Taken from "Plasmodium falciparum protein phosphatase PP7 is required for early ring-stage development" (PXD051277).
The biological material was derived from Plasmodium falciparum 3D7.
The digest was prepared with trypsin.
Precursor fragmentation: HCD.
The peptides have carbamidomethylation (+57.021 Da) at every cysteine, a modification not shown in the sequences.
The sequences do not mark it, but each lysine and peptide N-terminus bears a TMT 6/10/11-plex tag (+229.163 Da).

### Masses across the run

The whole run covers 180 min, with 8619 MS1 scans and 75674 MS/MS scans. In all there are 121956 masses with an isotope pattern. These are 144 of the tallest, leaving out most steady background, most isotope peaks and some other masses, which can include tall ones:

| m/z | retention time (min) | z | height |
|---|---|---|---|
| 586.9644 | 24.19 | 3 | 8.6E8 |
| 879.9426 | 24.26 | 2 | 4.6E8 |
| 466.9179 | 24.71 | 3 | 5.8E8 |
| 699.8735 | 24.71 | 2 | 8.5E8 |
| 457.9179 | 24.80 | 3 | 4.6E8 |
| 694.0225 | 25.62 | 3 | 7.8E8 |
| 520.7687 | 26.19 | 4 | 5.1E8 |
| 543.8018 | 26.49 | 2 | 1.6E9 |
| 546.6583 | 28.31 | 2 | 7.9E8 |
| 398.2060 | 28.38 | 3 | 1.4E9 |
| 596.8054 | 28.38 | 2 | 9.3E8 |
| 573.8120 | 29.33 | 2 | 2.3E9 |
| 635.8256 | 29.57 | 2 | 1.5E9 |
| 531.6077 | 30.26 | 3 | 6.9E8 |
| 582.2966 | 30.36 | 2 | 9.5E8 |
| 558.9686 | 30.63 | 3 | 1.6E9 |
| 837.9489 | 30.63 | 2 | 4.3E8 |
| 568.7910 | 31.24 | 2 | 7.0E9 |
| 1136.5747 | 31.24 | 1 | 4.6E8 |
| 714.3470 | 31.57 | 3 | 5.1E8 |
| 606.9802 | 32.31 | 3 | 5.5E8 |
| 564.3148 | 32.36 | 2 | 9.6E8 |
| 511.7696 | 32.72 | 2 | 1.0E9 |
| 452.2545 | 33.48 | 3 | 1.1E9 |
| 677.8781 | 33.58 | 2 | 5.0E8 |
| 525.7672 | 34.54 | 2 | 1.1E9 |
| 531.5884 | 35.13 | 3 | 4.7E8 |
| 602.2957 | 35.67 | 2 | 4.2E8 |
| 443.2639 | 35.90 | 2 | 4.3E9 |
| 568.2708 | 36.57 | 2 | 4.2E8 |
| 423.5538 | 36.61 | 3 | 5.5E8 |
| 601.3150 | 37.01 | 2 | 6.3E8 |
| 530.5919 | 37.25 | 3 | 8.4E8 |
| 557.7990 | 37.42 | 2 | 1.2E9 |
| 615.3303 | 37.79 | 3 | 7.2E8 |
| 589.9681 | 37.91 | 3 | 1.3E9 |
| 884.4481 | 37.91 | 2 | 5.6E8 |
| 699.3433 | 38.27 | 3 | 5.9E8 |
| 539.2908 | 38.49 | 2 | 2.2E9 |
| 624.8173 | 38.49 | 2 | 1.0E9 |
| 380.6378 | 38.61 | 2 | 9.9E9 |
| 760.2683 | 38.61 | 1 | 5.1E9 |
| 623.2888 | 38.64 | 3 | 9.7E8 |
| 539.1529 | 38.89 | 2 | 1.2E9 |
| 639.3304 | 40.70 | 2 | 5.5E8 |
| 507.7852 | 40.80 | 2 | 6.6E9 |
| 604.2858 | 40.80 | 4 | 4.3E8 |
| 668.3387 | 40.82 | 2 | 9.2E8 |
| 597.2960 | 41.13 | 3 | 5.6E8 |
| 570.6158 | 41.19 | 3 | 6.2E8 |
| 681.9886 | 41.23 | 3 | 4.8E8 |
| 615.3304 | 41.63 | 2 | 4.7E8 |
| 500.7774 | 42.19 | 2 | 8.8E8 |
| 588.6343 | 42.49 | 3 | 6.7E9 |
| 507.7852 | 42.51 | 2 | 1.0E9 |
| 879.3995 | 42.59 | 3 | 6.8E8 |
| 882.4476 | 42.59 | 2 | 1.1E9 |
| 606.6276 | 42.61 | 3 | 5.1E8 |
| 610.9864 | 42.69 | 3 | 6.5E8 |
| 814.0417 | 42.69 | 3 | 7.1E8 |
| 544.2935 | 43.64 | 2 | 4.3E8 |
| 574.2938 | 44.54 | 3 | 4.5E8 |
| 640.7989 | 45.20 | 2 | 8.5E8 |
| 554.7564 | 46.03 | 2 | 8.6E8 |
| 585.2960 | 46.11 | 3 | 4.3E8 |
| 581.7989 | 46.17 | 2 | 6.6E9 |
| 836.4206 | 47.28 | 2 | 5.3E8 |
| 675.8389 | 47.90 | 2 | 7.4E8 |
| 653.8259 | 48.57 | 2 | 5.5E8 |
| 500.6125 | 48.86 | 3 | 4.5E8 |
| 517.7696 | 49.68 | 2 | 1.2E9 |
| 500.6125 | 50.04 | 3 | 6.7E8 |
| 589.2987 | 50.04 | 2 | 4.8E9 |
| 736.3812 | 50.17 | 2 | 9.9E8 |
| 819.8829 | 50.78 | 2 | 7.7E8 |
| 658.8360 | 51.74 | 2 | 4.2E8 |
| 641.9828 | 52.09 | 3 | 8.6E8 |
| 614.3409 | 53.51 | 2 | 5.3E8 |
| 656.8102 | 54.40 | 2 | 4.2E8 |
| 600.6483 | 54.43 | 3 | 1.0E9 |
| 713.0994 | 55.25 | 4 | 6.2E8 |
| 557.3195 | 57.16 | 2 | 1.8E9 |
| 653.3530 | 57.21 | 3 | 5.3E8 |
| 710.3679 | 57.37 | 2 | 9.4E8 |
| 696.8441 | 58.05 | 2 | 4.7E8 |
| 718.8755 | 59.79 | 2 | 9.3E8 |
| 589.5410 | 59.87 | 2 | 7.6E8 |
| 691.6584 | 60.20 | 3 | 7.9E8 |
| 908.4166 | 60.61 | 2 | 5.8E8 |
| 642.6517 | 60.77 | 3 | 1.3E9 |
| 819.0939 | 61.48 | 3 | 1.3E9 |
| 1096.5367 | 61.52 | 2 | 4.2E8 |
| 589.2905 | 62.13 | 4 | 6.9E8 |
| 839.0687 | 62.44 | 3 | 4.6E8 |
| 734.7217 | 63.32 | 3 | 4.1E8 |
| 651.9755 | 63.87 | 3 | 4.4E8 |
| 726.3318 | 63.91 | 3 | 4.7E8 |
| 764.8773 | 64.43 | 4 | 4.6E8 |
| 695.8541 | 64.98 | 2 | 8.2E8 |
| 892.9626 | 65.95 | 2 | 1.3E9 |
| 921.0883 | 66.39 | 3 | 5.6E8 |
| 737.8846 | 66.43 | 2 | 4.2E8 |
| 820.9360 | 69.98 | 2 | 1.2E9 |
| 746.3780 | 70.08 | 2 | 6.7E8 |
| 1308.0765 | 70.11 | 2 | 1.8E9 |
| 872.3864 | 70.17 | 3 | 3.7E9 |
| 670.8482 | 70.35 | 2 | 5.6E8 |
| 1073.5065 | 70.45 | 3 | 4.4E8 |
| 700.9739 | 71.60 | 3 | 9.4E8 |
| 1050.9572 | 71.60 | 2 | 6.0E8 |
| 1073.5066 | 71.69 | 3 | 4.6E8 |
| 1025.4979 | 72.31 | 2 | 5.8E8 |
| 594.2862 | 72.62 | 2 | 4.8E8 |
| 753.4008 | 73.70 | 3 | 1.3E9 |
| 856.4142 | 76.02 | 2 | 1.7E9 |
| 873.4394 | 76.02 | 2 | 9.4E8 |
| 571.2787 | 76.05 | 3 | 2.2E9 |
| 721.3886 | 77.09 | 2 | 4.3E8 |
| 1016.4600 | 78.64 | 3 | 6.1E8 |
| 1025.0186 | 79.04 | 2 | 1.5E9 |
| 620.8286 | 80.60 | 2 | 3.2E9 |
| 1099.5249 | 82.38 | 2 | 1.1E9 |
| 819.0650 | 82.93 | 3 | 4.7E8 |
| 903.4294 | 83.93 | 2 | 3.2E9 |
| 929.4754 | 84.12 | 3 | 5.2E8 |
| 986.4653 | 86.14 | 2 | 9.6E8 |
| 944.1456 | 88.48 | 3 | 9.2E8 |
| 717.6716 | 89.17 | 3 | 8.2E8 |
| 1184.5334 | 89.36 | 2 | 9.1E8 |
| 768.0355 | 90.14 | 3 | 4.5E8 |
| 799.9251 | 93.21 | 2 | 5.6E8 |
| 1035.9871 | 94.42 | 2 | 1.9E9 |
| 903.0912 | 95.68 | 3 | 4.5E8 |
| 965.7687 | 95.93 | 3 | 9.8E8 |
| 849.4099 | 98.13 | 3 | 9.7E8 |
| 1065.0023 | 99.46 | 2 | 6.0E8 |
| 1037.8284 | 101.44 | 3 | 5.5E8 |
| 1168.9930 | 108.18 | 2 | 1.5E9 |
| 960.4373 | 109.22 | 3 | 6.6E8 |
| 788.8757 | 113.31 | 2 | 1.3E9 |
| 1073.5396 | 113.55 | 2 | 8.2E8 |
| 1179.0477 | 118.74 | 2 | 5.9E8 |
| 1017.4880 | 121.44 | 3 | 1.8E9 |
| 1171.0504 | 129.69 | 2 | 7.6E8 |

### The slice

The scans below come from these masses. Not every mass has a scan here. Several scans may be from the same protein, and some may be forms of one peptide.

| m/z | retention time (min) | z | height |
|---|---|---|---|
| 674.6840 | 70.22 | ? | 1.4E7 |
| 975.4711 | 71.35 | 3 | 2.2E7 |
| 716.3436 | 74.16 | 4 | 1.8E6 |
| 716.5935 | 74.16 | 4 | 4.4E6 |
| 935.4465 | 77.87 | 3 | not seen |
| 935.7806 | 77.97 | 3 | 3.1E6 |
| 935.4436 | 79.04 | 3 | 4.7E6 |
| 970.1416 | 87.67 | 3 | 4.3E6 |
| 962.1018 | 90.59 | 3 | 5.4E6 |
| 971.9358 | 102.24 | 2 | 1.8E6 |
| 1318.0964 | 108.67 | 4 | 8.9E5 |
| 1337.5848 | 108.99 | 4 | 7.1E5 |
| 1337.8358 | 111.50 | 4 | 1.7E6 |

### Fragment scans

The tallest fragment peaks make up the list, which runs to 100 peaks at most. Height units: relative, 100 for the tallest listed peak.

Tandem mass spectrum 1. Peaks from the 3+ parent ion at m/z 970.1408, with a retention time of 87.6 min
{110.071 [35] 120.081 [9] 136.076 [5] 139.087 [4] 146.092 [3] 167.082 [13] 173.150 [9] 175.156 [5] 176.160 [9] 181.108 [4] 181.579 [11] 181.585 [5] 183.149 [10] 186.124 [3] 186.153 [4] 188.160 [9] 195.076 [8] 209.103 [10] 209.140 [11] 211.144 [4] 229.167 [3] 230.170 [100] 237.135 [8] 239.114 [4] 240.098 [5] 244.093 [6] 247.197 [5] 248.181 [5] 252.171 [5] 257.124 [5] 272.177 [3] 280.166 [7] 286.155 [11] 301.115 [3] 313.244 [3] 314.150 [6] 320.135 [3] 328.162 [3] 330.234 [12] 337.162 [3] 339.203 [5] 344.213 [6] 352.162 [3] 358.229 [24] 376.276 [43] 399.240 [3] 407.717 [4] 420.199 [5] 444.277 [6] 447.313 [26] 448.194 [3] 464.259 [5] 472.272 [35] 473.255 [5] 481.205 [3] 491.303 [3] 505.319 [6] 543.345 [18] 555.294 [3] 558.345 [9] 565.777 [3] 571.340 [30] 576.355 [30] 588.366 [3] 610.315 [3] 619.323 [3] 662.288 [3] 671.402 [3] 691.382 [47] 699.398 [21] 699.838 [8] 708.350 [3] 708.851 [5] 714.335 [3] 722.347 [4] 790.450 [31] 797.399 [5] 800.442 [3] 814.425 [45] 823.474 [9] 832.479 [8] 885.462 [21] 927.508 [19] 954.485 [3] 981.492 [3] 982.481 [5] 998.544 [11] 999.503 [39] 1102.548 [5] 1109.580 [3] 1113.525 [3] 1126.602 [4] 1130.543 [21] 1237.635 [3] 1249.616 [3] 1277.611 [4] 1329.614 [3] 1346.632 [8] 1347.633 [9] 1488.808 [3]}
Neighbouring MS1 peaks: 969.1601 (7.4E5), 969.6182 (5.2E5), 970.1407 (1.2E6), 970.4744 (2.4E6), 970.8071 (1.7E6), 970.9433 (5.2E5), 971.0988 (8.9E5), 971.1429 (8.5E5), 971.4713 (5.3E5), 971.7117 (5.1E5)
ID: QNVQDANMFS[+79.9663]PIQQAHVDEAK, 99%
Source protein: DNA-directed RNA polymerase subunit (PF3D7_0318200, O77375)
Matched peaks: 376.276 (y1); 447.313 (y2); 576.355 (y3); 691.382 (y4); 790.450 (y5); 927.508 (y6); 464.259 (y6 2+); 998.544 (y7); 1126.602 (y8); 358.229 (b1); 472.272 (b2); 571.340 (b3); 699.398 (b4); 814.425 (b5); 885.462 (b6); 999.503 (b7); 1130.543 (b8); 1277.611 (b9); 558.345 (y3-H2O); 280.166 (y3-NH3 2+); 1109.580 (y8-NH3); 555.294 (y8-NH3 2+); 1237.635 (y9-NH3); 619.323 (y9-NH3 2+); 797.399 (b5-NH3); 981.492 (b7-H2O); 982.481 (b7-NH3); 1113.525 (b8-NH3); 1346.632 (b10-H3PO4); 330.234 (a1); 444.277 (a2); 543.345 (a3); 671.402 (a4); 1102.548 (a8); 1249.616 (a9); 181.108 (AH-CO internal); 183.149 (PI-CO internal); 209.103 (AH internal); 209.140 (HV-CO internal); 211.144 (PI internal); 237.135 (HV internal); 244.093 (QD internal); 257.124 (QQ internal); 301.115 (DAN internal); 328.162 (QQA internal); 337.162 (QAH internal); 339.203 (PIQ internal); 352.162 (HVD internal); 481.205 (HVDE internal); 110.071 (imm(H)); 120.081 (imm(F)); 230.170 (tag ion); 1347.633 (b10-H3PO4 M+1)

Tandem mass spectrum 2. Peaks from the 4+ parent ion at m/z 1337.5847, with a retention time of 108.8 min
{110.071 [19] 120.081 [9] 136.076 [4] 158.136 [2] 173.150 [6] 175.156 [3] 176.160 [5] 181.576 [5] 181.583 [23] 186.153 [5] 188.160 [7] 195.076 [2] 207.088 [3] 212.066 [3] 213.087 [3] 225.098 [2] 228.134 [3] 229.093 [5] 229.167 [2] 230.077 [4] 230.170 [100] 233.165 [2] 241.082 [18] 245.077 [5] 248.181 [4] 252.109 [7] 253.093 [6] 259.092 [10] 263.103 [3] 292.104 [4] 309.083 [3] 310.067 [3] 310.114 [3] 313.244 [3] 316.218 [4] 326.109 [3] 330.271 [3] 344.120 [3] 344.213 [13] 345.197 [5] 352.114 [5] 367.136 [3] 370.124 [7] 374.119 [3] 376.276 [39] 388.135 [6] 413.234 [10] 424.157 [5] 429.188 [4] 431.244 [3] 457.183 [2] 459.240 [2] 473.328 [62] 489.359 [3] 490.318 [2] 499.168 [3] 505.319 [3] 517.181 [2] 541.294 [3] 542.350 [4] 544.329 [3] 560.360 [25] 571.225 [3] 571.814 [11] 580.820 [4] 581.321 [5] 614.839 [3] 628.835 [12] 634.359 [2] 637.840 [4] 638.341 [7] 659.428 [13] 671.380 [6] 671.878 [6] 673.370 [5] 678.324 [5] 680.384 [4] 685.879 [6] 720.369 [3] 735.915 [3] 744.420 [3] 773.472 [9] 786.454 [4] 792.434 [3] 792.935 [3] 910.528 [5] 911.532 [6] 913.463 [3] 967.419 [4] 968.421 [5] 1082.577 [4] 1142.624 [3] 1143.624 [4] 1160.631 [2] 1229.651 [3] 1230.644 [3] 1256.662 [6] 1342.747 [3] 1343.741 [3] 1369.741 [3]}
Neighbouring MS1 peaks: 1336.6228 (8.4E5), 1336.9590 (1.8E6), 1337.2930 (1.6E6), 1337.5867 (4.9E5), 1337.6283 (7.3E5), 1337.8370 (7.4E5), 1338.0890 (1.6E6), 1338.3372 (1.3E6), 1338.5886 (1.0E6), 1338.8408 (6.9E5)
ID: NS[+79.9663]QKEDNIVNNNNDNNDDDEEEEEEEEDFLFGDHNVSPK, 90%
Source protein: DNA-directed RNA polymerase subunit (PF3D7_0318200, O77375)
Matched peaks: 376.276 (y1); 473.328 (y2); 560.360 (y3); 659.428 (y4); 773.472 (y5); 910.528 (y6); 1082.577 (y8); 1229.651 (y9); 344.213 (b1); 542.350 (y3-H2O); 413.234 (b2-H3PO4); 541.294 (b3-H3PO4); 1142.624 (b6-H3PO4); 571.814 (b6-H3PO4 2+); 1256.662 (b7-H3PO4); 628.835 (b7-H3PO4 2+); 1369.741 (b8-H3PO4); 316.218 (a1); 310.114 (GDH internal); 344.120 (NND internal); 367.136 (DHN internal); 370.124 (EEE-H2O internal); 374.119 (DEE internal); 388.135 (EEE internal); 424.157 (GDHN internal); 457.183 (FGDH internal); 517.181 (EEEE internal); 110.071 (imm(H)); 120.081 (imm(F)); 230.170 (tag ion); 911.532 (y6 M+1); 1230.644 (y9 M+1)

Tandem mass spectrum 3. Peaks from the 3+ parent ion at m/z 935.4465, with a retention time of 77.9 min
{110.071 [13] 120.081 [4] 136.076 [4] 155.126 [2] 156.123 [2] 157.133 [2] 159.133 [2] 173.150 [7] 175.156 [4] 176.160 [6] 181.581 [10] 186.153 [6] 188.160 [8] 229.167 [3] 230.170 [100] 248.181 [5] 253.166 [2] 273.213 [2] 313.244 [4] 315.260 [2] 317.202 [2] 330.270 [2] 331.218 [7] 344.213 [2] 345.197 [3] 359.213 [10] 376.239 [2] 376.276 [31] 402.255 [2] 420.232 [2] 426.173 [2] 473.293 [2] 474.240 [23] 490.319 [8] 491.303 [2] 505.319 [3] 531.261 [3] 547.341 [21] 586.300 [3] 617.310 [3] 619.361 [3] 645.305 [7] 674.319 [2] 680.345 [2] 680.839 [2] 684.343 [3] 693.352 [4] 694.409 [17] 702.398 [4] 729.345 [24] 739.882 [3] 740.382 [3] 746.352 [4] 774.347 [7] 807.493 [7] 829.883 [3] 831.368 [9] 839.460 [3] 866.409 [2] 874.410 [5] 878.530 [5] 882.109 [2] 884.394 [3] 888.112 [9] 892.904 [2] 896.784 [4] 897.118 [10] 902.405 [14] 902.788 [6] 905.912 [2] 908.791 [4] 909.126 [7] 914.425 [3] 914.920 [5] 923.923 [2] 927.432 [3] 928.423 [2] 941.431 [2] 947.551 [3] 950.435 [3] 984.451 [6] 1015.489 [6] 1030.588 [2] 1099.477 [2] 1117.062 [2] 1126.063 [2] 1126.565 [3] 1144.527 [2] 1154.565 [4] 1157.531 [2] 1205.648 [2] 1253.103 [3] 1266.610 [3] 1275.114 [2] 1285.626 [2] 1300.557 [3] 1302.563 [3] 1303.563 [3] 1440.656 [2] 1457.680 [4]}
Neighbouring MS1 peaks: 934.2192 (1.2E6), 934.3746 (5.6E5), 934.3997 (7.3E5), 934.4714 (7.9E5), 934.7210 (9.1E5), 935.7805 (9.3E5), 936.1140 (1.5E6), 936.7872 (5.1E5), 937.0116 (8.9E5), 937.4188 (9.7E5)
ID: EDGNEGALRGGGDSNTS[+79.9663]ALFGNK, 85%; alternatively EDGNEGALRGGGDSNT[+79.9663]SALFGNK, 15%
The fragments leave the site open.
Source protein: DNA-directed RNA polymerase subunit (PF3D7_0318200, O77375)
Matched peaks (best match): 376.276 (y1); 490.319 (y2); 547.341 (y3); 694.409 (y4); 807.493 (y5); 878.530 (y6); 359.213 (b1); 474.240 (b2); 531.261 (b3); 645.305 (b4); 774.347 (b5); 831.368 (b6); 902.405 (b7); 1015.489 (b8); 586.300 (b9 2+); 1285.626 (b11); 1457.680 (b13); 729.345 (b13 2+); 829.883 (b15 2+); 473.293 (y2-NH3); 947.551 (y7-H3PO4); 739.882 (y13-H3PO4 2+); 1117.062 (y21-H3PO4 2+); 1157.531 (y21-NH3 2+); 884.394 (b7-H2O); 1154.565 (b9-NH3); 1440.656 (b13-NH3); 914.920 (b17-H3PO4 2+); 950.435 (b18-H3PO4 2+); 331.218 (a1); 617.310 (a4); 746.352 (a5); 874.410 (a7); 902.788 (prec-H3PO4 3+); 120.081 (imm(F)); 230.170 (tag ion); 740.382 (y13-H3PO4 2+ M+1)

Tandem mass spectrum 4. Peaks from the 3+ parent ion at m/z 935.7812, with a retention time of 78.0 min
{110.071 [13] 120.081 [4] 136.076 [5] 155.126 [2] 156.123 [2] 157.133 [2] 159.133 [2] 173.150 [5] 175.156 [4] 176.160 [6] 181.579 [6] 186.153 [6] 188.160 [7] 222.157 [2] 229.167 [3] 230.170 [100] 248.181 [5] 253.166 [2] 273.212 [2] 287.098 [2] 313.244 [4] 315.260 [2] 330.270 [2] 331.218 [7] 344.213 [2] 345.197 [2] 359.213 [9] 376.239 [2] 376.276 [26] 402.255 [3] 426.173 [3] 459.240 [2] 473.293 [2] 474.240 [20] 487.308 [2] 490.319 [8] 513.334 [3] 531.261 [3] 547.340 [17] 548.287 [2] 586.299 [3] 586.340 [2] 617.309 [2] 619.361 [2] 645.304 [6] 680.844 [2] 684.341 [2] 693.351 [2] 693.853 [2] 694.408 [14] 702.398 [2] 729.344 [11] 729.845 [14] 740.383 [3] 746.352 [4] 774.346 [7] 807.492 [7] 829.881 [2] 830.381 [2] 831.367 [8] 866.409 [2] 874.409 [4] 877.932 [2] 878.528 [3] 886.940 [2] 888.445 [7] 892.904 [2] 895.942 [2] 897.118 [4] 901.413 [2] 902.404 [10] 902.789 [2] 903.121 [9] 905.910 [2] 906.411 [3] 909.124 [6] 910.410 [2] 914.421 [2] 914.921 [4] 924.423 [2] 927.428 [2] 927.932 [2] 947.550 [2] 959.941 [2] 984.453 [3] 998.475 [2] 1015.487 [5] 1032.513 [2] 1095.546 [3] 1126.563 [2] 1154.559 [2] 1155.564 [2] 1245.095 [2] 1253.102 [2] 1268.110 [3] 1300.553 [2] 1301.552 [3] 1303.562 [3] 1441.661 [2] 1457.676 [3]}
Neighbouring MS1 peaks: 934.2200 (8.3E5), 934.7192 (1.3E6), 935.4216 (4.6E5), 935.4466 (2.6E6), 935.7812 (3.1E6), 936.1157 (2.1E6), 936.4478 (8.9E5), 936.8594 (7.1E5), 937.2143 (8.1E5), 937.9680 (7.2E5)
ID: EDGNEGALRGGGDSNTS[+79.9663]ALFGNK at M+1, 80%; alternatively EDGNEGALRGGGDSNT[+79.9663]SALFGNK at M+1, 15%
The fragments leave the site open.
Source protein: DNA-directed RNA polymerase subunit (PF3D7_0318200, O77375)
Matched peaks (best match): 376.276 (y1); 490.319 (y2); 547.340 (y3); 694.408 (y4); 807.492 (y5); 878.528 (y6); 359.213 (b1); 474.240 (b2); 531.261 (b3); 645.304 (b4); 774.346 (b5); 831.367 (b6); 902.404 (b7); 1015.487 (b8); 586.299 (b9 2+); 1457.676 (b13); 729.344 (b13 2+); 829.881 (b15 2+); 473.293 (y2-NH3); 947.550 (y7-H3PO4); 1154.559 (b9-NH3); 914.921 (b17-H3PO4 2+); 331.218 (a1); 617.309 (a4); 746.352 (a5); 874.409 (a7); 902.789 (prec-H3PO4 3+); 287.098 (DGN internal); 120.081 (imm(F)); 230.170 (tag ion); 729.845 (b13 2+ M+1); 830.381 (b15 2+ M+1); 903.121 (prec-H3PO4 3+ M+1); 1155.564 (b9-NH3 M+1)

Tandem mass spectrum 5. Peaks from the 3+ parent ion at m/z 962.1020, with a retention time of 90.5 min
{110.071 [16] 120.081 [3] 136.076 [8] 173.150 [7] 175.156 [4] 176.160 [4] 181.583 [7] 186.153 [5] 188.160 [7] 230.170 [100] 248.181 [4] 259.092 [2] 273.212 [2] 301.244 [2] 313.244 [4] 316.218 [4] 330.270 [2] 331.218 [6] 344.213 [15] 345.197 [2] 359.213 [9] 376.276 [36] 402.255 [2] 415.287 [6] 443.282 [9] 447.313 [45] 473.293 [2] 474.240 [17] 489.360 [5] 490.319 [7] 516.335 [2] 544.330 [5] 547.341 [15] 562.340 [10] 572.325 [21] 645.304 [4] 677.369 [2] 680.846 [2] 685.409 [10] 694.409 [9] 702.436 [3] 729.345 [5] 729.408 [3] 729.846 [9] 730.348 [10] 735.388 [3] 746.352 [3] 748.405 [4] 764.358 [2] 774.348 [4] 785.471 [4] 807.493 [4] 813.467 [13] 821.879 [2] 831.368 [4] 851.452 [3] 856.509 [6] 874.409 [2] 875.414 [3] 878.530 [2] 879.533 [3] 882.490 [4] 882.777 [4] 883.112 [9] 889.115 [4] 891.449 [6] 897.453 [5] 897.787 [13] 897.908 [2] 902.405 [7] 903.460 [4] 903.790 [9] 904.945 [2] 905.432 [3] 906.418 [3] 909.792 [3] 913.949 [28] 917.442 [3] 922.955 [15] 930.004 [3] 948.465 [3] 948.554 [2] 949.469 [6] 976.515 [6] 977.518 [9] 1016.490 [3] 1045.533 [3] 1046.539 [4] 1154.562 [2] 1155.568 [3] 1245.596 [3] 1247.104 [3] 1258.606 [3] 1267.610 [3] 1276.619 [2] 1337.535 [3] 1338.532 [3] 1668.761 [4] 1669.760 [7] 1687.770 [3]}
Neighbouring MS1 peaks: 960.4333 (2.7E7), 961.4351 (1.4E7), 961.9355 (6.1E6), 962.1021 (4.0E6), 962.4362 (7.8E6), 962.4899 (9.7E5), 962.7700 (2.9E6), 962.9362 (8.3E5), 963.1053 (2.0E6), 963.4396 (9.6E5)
Compared with scan 3, the neutral mass is about 79.97 Da heavier. Recurring here: that scan's b7, b13 2+, y1, y2, y3, y4, y5 and y6.
ID: EDGNEGALRGGGDS[+79.9663]NTS[+79.9663]ALFGNK, 50%; alternatively EDGNEGALRGGGDSNT[+79.9663]S[+79.9663]ALFGNK, 40%; alternatively EDGNEGALRGGGDS[+79.9663]NT[+79.9663]SALFGNK, 5%
The fragments leave the site open.
Source protein: DNA-directed RNA polymerase subunit (PF3D7_0318200, O77375)
Matched peaks (best match): 376.276 (y1); 490.319 (y2); 547.341 (y3); 694.409 (y4); 807.493 (y5); 878.530 (y6); 1045.533 (y7); 359.213 (b1); 474.240 (b2); 645.304 (b4); 774.348 (b5); 831.368 (b6); 902.405 (b7); 729.345 (b13 2+); 473.293 (y2-NH3); 1154.562 (b9-NH3); 331.218 (a1); 746.352 (a5); 874.409 (a7); 120.081 (imm(F)); 230.170 (tag ion); 1155.568 (b9-NH3 M+1)

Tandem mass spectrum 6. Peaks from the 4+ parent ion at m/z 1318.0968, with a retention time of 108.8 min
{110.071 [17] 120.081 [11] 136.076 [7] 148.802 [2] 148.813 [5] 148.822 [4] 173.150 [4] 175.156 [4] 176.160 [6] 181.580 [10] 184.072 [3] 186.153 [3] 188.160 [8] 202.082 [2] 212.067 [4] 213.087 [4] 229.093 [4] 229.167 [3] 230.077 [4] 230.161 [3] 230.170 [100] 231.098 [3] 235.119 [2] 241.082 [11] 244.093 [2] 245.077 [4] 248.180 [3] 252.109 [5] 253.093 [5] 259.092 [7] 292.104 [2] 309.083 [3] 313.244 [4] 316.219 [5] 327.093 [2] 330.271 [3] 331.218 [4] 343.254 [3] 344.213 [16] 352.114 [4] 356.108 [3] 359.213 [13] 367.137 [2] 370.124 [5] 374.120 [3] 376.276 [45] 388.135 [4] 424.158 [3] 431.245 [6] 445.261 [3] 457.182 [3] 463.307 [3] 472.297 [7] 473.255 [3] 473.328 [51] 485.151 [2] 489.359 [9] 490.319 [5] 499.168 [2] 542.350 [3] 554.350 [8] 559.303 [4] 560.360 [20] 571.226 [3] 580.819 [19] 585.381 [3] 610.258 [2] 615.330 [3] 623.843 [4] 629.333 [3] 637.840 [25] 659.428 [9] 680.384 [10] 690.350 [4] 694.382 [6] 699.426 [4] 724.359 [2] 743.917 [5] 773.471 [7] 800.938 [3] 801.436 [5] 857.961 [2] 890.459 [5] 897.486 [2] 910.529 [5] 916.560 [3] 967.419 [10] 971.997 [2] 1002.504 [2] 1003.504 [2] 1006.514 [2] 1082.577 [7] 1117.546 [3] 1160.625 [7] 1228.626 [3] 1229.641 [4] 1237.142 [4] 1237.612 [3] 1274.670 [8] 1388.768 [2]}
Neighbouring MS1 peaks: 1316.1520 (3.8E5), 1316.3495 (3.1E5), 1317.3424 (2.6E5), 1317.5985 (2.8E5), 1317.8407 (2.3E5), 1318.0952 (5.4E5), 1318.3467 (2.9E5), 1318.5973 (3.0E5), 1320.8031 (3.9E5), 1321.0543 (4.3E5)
ID: NSQKEDNIVNNNNDNNDDDEEEEEEEEDFLFGDHNVSPK at M+2, 90%
Source protein: DNA-directed RNA polymerase subunit (PF3D7_0318200, O77375)
Matched peaks: 376.276 (y1); 473.328 (y2); 560.360 (y3); 659.428 (y4); 773.471 (y5); 910.529 (y6); 1082.577 (y8); 1229.641 (y9); 615.330 (y9 2+); 344.213 (b1); 431.245 (b2); 559.303 (b3); 916.560 (b4); 1160.625 (b6); 580.819 (b6 2+); 1274.670 (b7); 637.840 (b7 2+); 694.382 (b8 2+); 743.917 (b9 2+); 800.938 (b10 2+); 857.961 (b11 2+); 971.997 (b13 2+); 542.350 (y3-H2O); 629.333 (b7-NH3 2+); 316.219 (a1); 202.082 (DN-CO internal); 229.093 (NN internal); 230.077 (DN internal); 231.098 (EE-CO internal); 241.082 (EE-H2O internal); 245.077 (ED internal); 252.109 (HN internal); 253.093 (DH internal); 259.092 (EE internal); 356.108 (DEE-H2O internal); 367.137 (DHN internal); 370.124 (EEE-H2O internal); 374.120 (DEE internal); 388.135 (EEE internal); 424.158 (GDHN internal); 457.182 (FGDH internal); 110.071 (imm(H)); 120.081 (imm(F)); 230.170 (tag ion); 801.436 (b10 2+ M+1)

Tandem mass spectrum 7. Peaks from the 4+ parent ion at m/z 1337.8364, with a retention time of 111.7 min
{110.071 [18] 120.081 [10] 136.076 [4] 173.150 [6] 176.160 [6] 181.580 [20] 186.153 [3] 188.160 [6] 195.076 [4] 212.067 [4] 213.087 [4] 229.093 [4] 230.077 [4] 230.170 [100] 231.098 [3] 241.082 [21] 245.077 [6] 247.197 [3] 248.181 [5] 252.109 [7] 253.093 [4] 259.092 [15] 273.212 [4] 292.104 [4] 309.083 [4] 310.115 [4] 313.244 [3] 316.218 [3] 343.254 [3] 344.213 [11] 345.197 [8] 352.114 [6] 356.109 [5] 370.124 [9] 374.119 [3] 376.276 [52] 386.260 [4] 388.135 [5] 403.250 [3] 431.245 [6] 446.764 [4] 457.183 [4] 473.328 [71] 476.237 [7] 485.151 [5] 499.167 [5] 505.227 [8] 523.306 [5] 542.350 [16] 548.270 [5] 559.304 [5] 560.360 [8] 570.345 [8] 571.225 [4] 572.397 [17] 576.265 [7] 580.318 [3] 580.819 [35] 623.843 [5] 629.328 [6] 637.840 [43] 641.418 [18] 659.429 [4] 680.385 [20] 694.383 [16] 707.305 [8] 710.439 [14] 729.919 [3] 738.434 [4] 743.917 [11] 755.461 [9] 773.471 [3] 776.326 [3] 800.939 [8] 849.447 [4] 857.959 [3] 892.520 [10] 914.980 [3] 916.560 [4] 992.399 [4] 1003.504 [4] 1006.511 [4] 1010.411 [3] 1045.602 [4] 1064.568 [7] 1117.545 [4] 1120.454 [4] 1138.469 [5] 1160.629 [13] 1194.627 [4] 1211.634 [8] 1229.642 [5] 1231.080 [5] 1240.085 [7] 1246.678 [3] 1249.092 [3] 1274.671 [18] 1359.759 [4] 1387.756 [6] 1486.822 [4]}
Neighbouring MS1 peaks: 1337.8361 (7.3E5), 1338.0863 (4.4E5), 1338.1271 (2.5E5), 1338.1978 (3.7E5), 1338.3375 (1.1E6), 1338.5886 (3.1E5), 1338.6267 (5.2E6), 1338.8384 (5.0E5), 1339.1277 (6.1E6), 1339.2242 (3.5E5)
ID: NSQKEDNIVNNNNDNNDDDEEEEEEEEDFLFGDHNVS[+79.9663]PK at M+1, 90%
Source protein: DNA-directed RNA polymerase subunit (PF3D7_0318200, O77375)
Matched peaks: 376.276 (y1); 473.328 (y2); 344.213 (b1); 431.245 (b2); 559.304 (b3); 916.560 (b4); 1045.602 (b5); 523.306 (b5 2+); 1160.629 (b6); 580.819 (b6 2+); 1274.671 (b7); 637.840 (b7 2+); 1387.756 (b8); 694.383 (b8 2+); 1486.822 (b9); 743.917 (b9 2+); 800.939 (b10 2+); 857.959 (b11 2+); 914.980 (b12 2+); 542.350 (y3-H3PO4); 641.418 (y4-H3PO4); 755.461 (y5-H3PO4); 892.520 (y6-H3PO4); 446.764 (y6-H3PO4 2+); 1064.568 (y8-H3PO4); 1211.634 (y9-H3PO4); 629.328 (b7-NH3 2+); 849.447 (b11-NH3 2+); 316.218 (a1); 403.250 (a2); 1246.678 (a7); 1359.759 (a8); 229.093 (NN internal); 230.077 (DN internal); 231.098 (EE-CO internal); 241.082 (EE-H2O internal); 245.077 (ED internal); 252.109 (HN internal); 253.093 (DH internal); 259.092 (EE internal); 310.115 (GDH internal); 356.109 (DEE-H2O internal); 370.124 (EEE-H2O internal); 374.119 (DEE internal); 388.135 (EEE internal); 457.183 (FGDH internal); 505.227 (EDFL internal); 110.071 (imm(H)); 120.081 (imm(F)); 230.170 (tag ion)

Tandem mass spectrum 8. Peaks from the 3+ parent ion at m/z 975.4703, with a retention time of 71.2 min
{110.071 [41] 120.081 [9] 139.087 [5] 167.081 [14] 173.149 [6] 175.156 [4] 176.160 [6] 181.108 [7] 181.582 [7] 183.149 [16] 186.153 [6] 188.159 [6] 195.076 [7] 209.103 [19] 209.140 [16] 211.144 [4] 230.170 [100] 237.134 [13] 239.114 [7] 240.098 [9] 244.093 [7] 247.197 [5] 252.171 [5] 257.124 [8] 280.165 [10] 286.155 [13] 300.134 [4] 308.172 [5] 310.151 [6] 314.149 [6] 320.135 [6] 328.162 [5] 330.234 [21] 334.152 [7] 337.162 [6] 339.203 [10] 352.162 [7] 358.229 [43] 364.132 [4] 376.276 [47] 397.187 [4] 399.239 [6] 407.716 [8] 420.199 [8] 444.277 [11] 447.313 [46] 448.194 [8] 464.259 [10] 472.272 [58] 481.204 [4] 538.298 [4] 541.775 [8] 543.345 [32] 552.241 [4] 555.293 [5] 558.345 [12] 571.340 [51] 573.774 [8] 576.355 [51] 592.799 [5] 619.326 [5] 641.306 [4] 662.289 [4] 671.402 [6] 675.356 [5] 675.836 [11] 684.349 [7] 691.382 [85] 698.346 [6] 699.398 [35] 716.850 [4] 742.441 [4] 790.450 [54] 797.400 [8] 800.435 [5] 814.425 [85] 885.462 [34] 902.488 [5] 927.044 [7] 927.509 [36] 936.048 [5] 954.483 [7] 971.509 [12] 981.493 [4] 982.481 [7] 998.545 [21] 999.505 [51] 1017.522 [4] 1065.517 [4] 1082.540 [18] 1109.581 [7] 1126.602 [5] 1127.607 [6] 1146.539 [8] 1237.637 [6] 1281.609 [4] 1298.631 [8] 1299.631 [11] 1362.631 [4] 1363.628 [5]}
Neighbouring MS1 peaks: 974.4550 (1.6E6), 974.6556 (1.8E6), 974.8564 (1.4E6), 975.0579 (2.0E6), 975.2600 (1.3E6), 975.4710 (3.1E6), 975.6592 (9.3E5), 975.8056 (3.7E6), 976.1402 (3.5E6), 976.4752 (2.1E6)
Relative to scan 1, this peptide measures about 15.99 Da heavier. Shared peaks include scan 1's y2, y3, y4, y5, y6, y6 2+, y7 and y8. Shifted by that mass: that scan's b8 to 1146.539.
ID: QNVQDANM[+15.9949]FS[+79.9663]PIQQAHVDEAK, 99%
Source protein: DNA-directed RNA polymerase subunit (PF3D7_0318200, O77375)
Matched peaks: 376.276 (y1); 447.313 (y2); 576.355 (y3); 691.382 (y4); 790.450 (y5); 927.509 (y6); 464.259 (y6 2+); 998.545 (y7); 1126.602 (y8); 358.229 (b1); 472.272 (b2); 571.340 (b3); 699.398 (b4); 814.425 (b5); 885.462 (b6); 999.505 (b7); 1146.539 (b8); 558.345 (y3-H2O); 280.165 (y3-NH3 2+); 1109.581 (y8-NH3); 555.293 (y8-NH3 2+); 1237.637 (y9-NH3); 619.326 (y9-NH3 2+); 797.400 (b5-NH3); 981.493 (b7-H2O); 982.481 (b7-NH3); 1082.540 (b8-CH4SO); 1362.631 (b10-H3PO4); 330.234 (a1); 444.277 (a2); 543.345 (a3); 671.402 (a4); 971.509 (a7); 181.108 (AH-CO internal); 183.149 (PI-CO internal); 209.103 (AH internal); 209.140 (HV-CO internal); 211.144 (PI internal); 237.134 (HV internal); 244.093 (QD internal); 257.124 (QQ internal); 308.172 (AHV internal); 328.162 (QQA internal); 337.162 (QAH internal); 339.203 (PIQ internal); 352.162 (HVD internal); 481.204 (HVDE internal); 538.298 (PIQQA internal); 675.356 (PIQQAH internal); 110.071 (imm(H)); 120.081 (imm(F)); 230.170 (tag ion); 1127.607 (y8 M+1); 1363.628 (b10-H3PO4 M+1)

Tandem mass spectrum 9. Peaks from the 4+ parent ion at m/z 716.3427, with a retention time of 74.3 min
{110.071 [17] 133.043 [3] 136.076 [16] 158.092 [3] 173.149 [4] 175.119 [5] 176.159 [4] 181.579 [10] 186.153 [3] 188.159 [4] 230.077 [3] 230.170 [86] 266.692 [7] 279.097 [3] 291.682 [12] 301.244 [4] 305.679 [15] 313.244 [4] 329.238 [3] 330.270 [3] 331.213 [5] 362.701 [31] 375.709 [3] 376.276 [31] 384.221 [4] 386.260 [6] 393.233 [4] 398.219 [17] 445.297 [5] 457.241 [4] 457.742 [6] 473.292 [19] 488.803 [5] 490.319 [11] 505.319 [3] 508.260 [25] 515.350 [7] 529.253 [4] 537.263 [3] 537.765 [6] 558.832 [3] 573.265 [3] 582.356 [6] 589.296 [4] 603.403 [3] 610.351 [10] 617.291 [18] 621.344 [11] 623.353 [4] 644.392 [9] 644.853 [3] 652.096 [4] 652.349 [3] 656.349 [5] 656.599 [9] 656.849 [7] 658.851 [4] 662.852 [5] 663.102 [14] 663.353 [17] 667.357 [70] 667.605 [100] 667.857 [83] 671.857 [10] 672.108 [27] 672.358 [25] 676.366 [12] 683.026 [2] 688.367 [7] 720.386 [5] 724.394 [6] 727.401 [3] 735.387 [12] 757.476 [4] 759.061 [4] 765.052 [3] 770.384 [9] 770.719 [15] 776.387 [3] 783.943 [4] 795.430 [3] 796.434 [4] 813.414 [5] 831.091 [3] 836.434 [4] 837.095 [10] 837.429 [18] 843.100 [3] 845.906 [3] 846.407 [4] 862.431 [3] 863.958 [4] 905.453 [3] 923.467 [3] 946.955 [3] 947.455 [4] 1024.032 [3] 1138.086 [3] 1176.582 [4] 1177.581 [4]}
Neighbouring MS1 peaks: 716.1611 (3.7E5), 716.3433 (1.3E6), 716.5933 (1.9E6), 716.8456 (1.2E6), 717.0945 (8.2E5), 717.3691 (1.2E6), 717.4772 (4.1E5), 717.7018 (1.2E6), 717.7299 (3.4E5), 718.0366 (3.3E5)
ID: YDINTSCIS[+79.9663]REGT[+79.9663]TTLERK, 65%; alternatively YDINTS[+79.9663]CISREGT[+79.9663]TTLERK, 15%; alternatively YDINTSCIS[+79.9663]REGTT[+79.9663]TLERK, 5%; alternatively another sequence or form, 15%
The fragments leave the site open.
Source protein: Calcium-dependent protein kinase 2 (CDPK2, Q8ICR0)
Matched peaks (best match): 376.276 (y1); 266.692 (y2 2+); 331.213 (y3 2+); 488.803 (y6 2+); 393.233 (b1); 508.260 (b2); 621.344 (b3); 735.387 (b4); 836.434 (b5); 923.467 (b6); 515.350 (y2-NH3); 644.392 (y3-NH3); 757.476 (y4-NH3); 558.832 (y8-H3PO4 2+); 623.353 (y9-H3PO4 2+); 905.453 (b6-H2O); 133.043 (imm(C(cam))); 136.076 (imm(Y)); 230.170 (tag ion)

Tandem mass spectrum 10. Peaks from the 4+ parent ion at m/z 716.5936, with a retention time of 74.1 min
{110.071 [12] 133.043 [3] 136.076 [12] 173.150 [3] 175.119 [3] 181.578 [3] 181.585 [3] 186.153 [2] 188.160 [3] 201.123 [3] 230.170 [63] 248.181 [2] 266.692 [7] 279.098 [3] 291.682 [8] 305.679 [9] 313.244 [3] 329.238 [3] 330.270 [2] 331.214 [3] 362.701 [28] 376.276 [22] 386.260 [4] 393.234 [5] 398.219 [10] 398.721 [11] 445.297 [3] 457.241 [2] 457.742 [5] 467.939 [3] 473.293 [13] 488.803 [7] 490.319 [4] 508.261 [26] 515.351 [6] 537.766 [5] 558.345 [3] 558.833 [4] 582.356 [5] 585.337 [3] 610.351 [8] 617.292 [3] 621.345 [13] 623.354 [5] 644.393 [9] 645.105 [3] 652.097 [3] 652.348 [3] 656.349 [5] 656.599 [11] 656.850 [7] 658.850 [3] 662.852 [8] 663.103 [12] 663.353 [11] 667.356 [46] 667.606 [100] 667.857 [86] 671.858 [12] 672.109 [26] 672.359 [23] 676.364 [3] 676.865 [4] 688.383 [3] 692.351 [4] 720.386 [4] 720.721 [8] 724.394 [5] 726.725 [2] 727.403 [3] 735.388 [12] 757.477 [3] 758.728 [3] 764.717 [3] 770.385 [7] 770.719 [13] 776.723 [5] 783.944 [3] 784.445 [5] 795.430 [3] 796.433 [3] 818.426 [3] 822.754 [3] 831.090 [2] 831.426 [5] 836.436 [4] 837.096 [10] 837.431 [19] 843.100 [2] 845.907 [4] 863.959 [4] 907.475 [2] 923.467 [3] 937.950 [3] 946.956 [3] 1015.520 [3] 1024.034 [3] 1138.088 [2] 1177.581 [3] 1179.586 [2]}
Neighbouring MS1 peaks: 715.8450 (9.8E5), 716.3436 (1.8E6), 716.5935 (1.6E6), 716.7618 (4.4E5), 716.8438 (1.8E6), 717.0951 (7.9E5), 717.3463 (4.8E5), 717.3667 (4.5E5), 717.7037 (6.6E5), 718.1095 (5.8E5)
ID: YDINTSCIS[+79.9663]REGT[+79.9663]TTLERK at M+1, 70%; alternatively YDINTS[+79.9663]CISREGT[+79.9663]TTLERK at M+1, 15%; alternatively YDINTSCIS[+79.9663]REGTT[+79.9663]TLERK at M+1, 5%
The fragments leave the site open.
Source protein: Calcium-dependent protein kinase 2 (CDPK2, Q8ICR0)
Matched peaks (best match): 376.276 (y1); 266.692 (y2 2+); 331.214 (y3 2+); 488.803 (y6 2+); 393.234 (b1); 508.261 (b2); 621.345 (b3); 735.388 (b4); 836.436 (b5); 923.467 (b6); 515.351 (y2-NH3); 644.393 (y3-NH3); 757.477 (y4-NH3); 558.833 (y8-H3PO4 2+); 623.354 (y9-H3PO4 2+); 818.426 (b5-H2O); 133.043 (imm(C(cam))); 136.076 (imm(Y)); 230.170 (tag ion)

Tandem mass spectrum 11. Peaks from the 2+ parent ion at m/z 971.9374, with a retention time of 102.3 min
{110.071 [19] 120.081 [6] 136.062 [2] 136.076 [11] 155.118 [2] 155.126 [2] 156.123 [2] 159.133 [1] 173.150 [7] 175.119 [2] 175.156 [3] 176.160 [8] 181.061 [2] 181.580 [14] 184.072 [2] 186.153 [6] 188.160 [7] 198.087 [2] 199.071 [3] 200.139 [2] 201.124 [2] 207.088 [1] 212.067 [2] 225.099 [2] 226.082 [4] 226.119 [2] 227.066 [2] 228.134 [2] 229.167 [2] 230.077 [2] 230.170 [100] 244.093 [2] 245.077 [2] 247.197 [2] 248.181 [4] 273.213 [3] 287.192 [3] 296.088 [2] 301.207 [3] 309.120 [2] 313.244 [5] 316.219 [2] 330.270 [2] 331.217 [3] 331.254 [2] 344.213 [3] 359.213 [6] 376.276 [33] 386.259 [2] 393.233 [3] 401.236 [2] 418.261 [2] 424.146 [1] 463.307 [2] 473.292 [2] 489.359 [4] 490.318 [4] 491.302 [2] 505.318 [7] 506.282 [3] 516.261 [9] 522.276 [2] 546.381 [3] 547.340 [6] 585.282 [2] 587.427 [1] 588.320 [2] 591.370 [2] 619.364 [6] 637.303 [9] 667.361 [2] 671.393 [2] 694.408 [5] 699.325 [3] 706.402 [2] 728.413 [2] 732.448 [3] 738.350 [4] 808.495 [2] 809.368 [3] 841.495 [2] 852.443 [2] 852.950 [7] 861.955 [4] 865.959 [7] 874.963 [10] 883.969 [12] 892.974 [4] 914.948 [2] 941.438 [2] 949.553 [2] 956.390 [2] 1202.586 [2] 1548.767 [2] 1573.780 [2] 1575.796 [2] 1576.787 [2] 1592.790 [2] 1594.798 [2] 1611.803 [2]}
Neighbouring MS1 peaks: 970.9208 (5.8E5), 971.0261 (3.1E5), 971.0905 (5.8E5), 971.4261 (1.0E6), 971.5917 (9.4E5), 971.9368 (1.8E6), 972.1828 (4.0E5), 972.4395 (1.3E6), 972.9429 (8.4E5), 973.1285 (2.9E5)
ID: GGGDS[+79.9663]NTS[+79.9663]ALFGNK, 50%; alternatively GGGDS[+79.9663]NT[+79.9663]SALFGNK, 40%; alternatively GGGDSNT[+79.9663]S[+79.9663]ALFGNK, 10%
The fragments leave the site open.
Source protein: DNA-directed RNA polymerase subunit (PF3D7_0318200, O77375)
Matched peaks (best match): 376.276 (y1); 490.318 (y2); 547.340 (y3); 694.408 (y4); 287.192 (b1); 344.213 (b2); 401.236 (b3); 516.261 (b4); 473.292 (y2-NH3); 585.282 (b5-H3PO4); 699.325 (b6-H3PO4); 316.219 (a2); 120.081 (imm(F)); 230.170 (tag ion)

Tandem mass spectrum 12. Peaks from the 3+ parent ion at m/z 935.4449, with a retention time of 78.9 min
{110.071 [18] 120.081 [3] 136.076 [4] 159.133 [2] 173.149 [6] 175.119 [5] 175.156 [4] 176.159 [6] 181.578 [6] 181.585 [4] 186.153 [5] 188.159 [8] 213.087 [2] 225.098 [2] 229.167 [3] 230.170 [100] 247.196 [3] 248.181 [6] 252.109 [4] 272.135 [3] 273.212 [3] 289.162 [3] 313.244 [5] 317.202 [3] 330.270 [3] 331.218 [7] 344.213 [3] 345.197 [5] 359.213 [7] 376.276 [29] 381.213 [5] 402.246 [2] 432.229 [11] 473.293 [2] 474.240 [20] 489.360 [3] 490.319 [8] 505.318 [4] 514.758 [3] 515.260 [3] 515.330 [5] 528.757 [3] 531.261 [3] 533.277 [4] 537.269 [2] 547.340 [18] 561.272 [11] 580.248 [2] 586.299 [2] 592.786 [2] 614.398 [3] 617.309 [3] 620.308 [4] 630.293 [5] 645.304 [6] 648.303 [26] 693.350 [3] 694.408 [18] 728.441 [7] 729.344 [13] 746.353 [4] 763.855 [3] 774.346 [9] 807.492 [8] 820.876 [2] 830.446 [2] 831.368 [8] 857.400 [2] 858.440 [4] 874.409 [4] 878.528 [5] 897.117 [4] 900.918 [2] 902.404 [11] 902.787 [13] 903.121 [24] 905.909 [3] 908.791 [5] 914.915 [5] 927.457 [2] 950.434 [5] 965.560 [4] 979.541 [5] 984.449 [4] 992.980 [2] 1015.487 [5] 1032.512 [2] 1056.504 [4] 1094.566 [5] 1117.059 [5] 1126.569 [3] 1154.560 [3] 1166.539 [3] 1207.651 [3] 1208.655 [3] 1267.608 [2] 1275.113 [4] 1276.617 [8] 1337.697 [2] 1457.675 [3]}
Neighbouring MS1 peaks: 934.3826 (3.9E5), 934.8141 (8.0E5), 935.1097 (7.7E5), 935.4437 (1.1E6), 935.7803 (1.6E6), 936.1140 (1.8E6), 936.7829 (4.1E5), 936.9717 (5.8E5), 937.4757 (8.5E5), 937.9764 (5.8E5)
Same precursor as scan 3. A modification may sit on another residue here, which would move the fragments between the two sites. The peaks in common include scan 3's b13, b13 2+, y1, y2, y3, y4, y5 and y6.
ID: EDGNEGALRGGGDS[+79.9663]NTSALFGNK, 98%
Source protein: DNA-directed RNA polymerase subunit (PF3D7_0318200, O77375)
Matched peaks: 376.276 (y1); 490.319 (y2); 547.340 (y3); 694.408 (y4); 807.492 (y5); 878.528 (y6); 965.560 (y7); 359.213 (b1); 474.240 (b2); 531.261 (b3); 645.304 (b4); 774.346 (b5); 831.368 (b6); 902.404 (b7); 1015.487 (b8); 586.299 (b9 2+); 1457.675 (b13); 729.344 (b13 2+); 473.293 (y2-NH3); 1117.059 (y21-H3PO4 2+); 1154.560 (b9-NH3); 763.855 (b14-H3PO4 2+); 820.876 (b15-H3PO4 2+); 914.915 (b17-H3PO4 2+); 950.434 (b18-H3PO4 2+); 331.218 (a1); 617.309 (a4); 746.353 (a5); 874.409 (a7); 902.787 (prec-H3PO4 3+); 120.081 (imm(F)); 230.170 (tag ion); 903.121 (prec-H3PO4 3+ M+1)

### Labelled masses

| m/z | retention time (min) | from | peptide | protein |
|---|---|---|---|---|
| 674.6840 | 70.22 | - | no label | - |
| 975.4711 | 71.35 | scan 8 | QNVQDANM[+15.9949]FS[+79.9663]PIQQAHVDEAK | DNA-directed RNA polymerase subunit (O77375) |
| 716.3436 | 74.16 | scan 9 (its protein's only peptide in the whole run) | YDINTSCIS[+79.9663]REGT[+79.9663]TTLERK (site uncertain) | CDPK2 (rests on one peptide) |
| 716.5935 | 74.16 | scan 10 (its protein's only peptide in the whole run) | YDINTSCIS[+79.9663]REGT[+79.9663]TTLERK at M+1 (site uncertain) | CDPK2 (rests on one peptide) |
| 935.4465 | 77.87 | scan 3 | EDGNEGALRGGGDSNTS[+79.9663]ALFGNK (site uncertain) | DNA-directed RNA polymerase subunit (O77375) |
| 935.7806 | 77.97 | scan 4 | EDGNEGALRGGGDSNTS[+79.9663]ALFGNK at M+1 (site uncertain) | DNA-directed RNA polymerase subunit (O77375) |
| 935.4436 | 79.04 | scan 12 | EDGNEGALRGGGDS[+79.9663]NTSALFGNK | DNA-directed RNA polymerase subunit (O77375) |
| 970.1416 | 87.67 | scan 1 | QNVQDANMFS[+79.9663]PIQQAHVDEAK | DNA-directed RNA polymerase subunit (O77375) |
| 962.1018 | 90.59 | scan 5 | EDGNEGALRGGGDS[+79.9663]NTS[+79.9663]ALFGNK (site uncertain) | DNA-directed RNA polymerase subunit (O77375) |
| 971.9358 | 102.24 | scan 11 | GGGDS[+79.9663]NTS[+79.9663]ALFGNK (site uncertain) | DNA-directed RNA polymerase subunit (O77375) |
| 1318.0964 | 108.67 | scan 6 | NSQKEDNIVNNNNDNNDDDEEEEEEEEDFLFGDHNVSPK at M+2 | DNA-directed RNA polymerase subunit (O77375) |
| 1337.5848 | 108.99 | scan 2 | NS[+79.9663]QKEDNIVNNNNDNNDDDEEEEEEEEDFLFGDHNVSPK | DNA-directed RNA polymerase subunit (O77375) |
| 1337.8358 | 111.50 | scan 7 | NSQKEDNIVNNNNDNNDDDEEEEEEEEDFLFGDHNVS[+79.9663]PK at M+1 | DNA-directed RNA polymerase subunit (O77375) |

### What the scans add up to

- Scans 1, 2, 3, 4, 5, 6, 7, 8, 11 and 12: 4 peptides of DNA-directed RNA polymerase subunit (PF3D7_0318200, O77375). These scans cover residues 1707-1768 and 2416-2436 of its 2457 residues.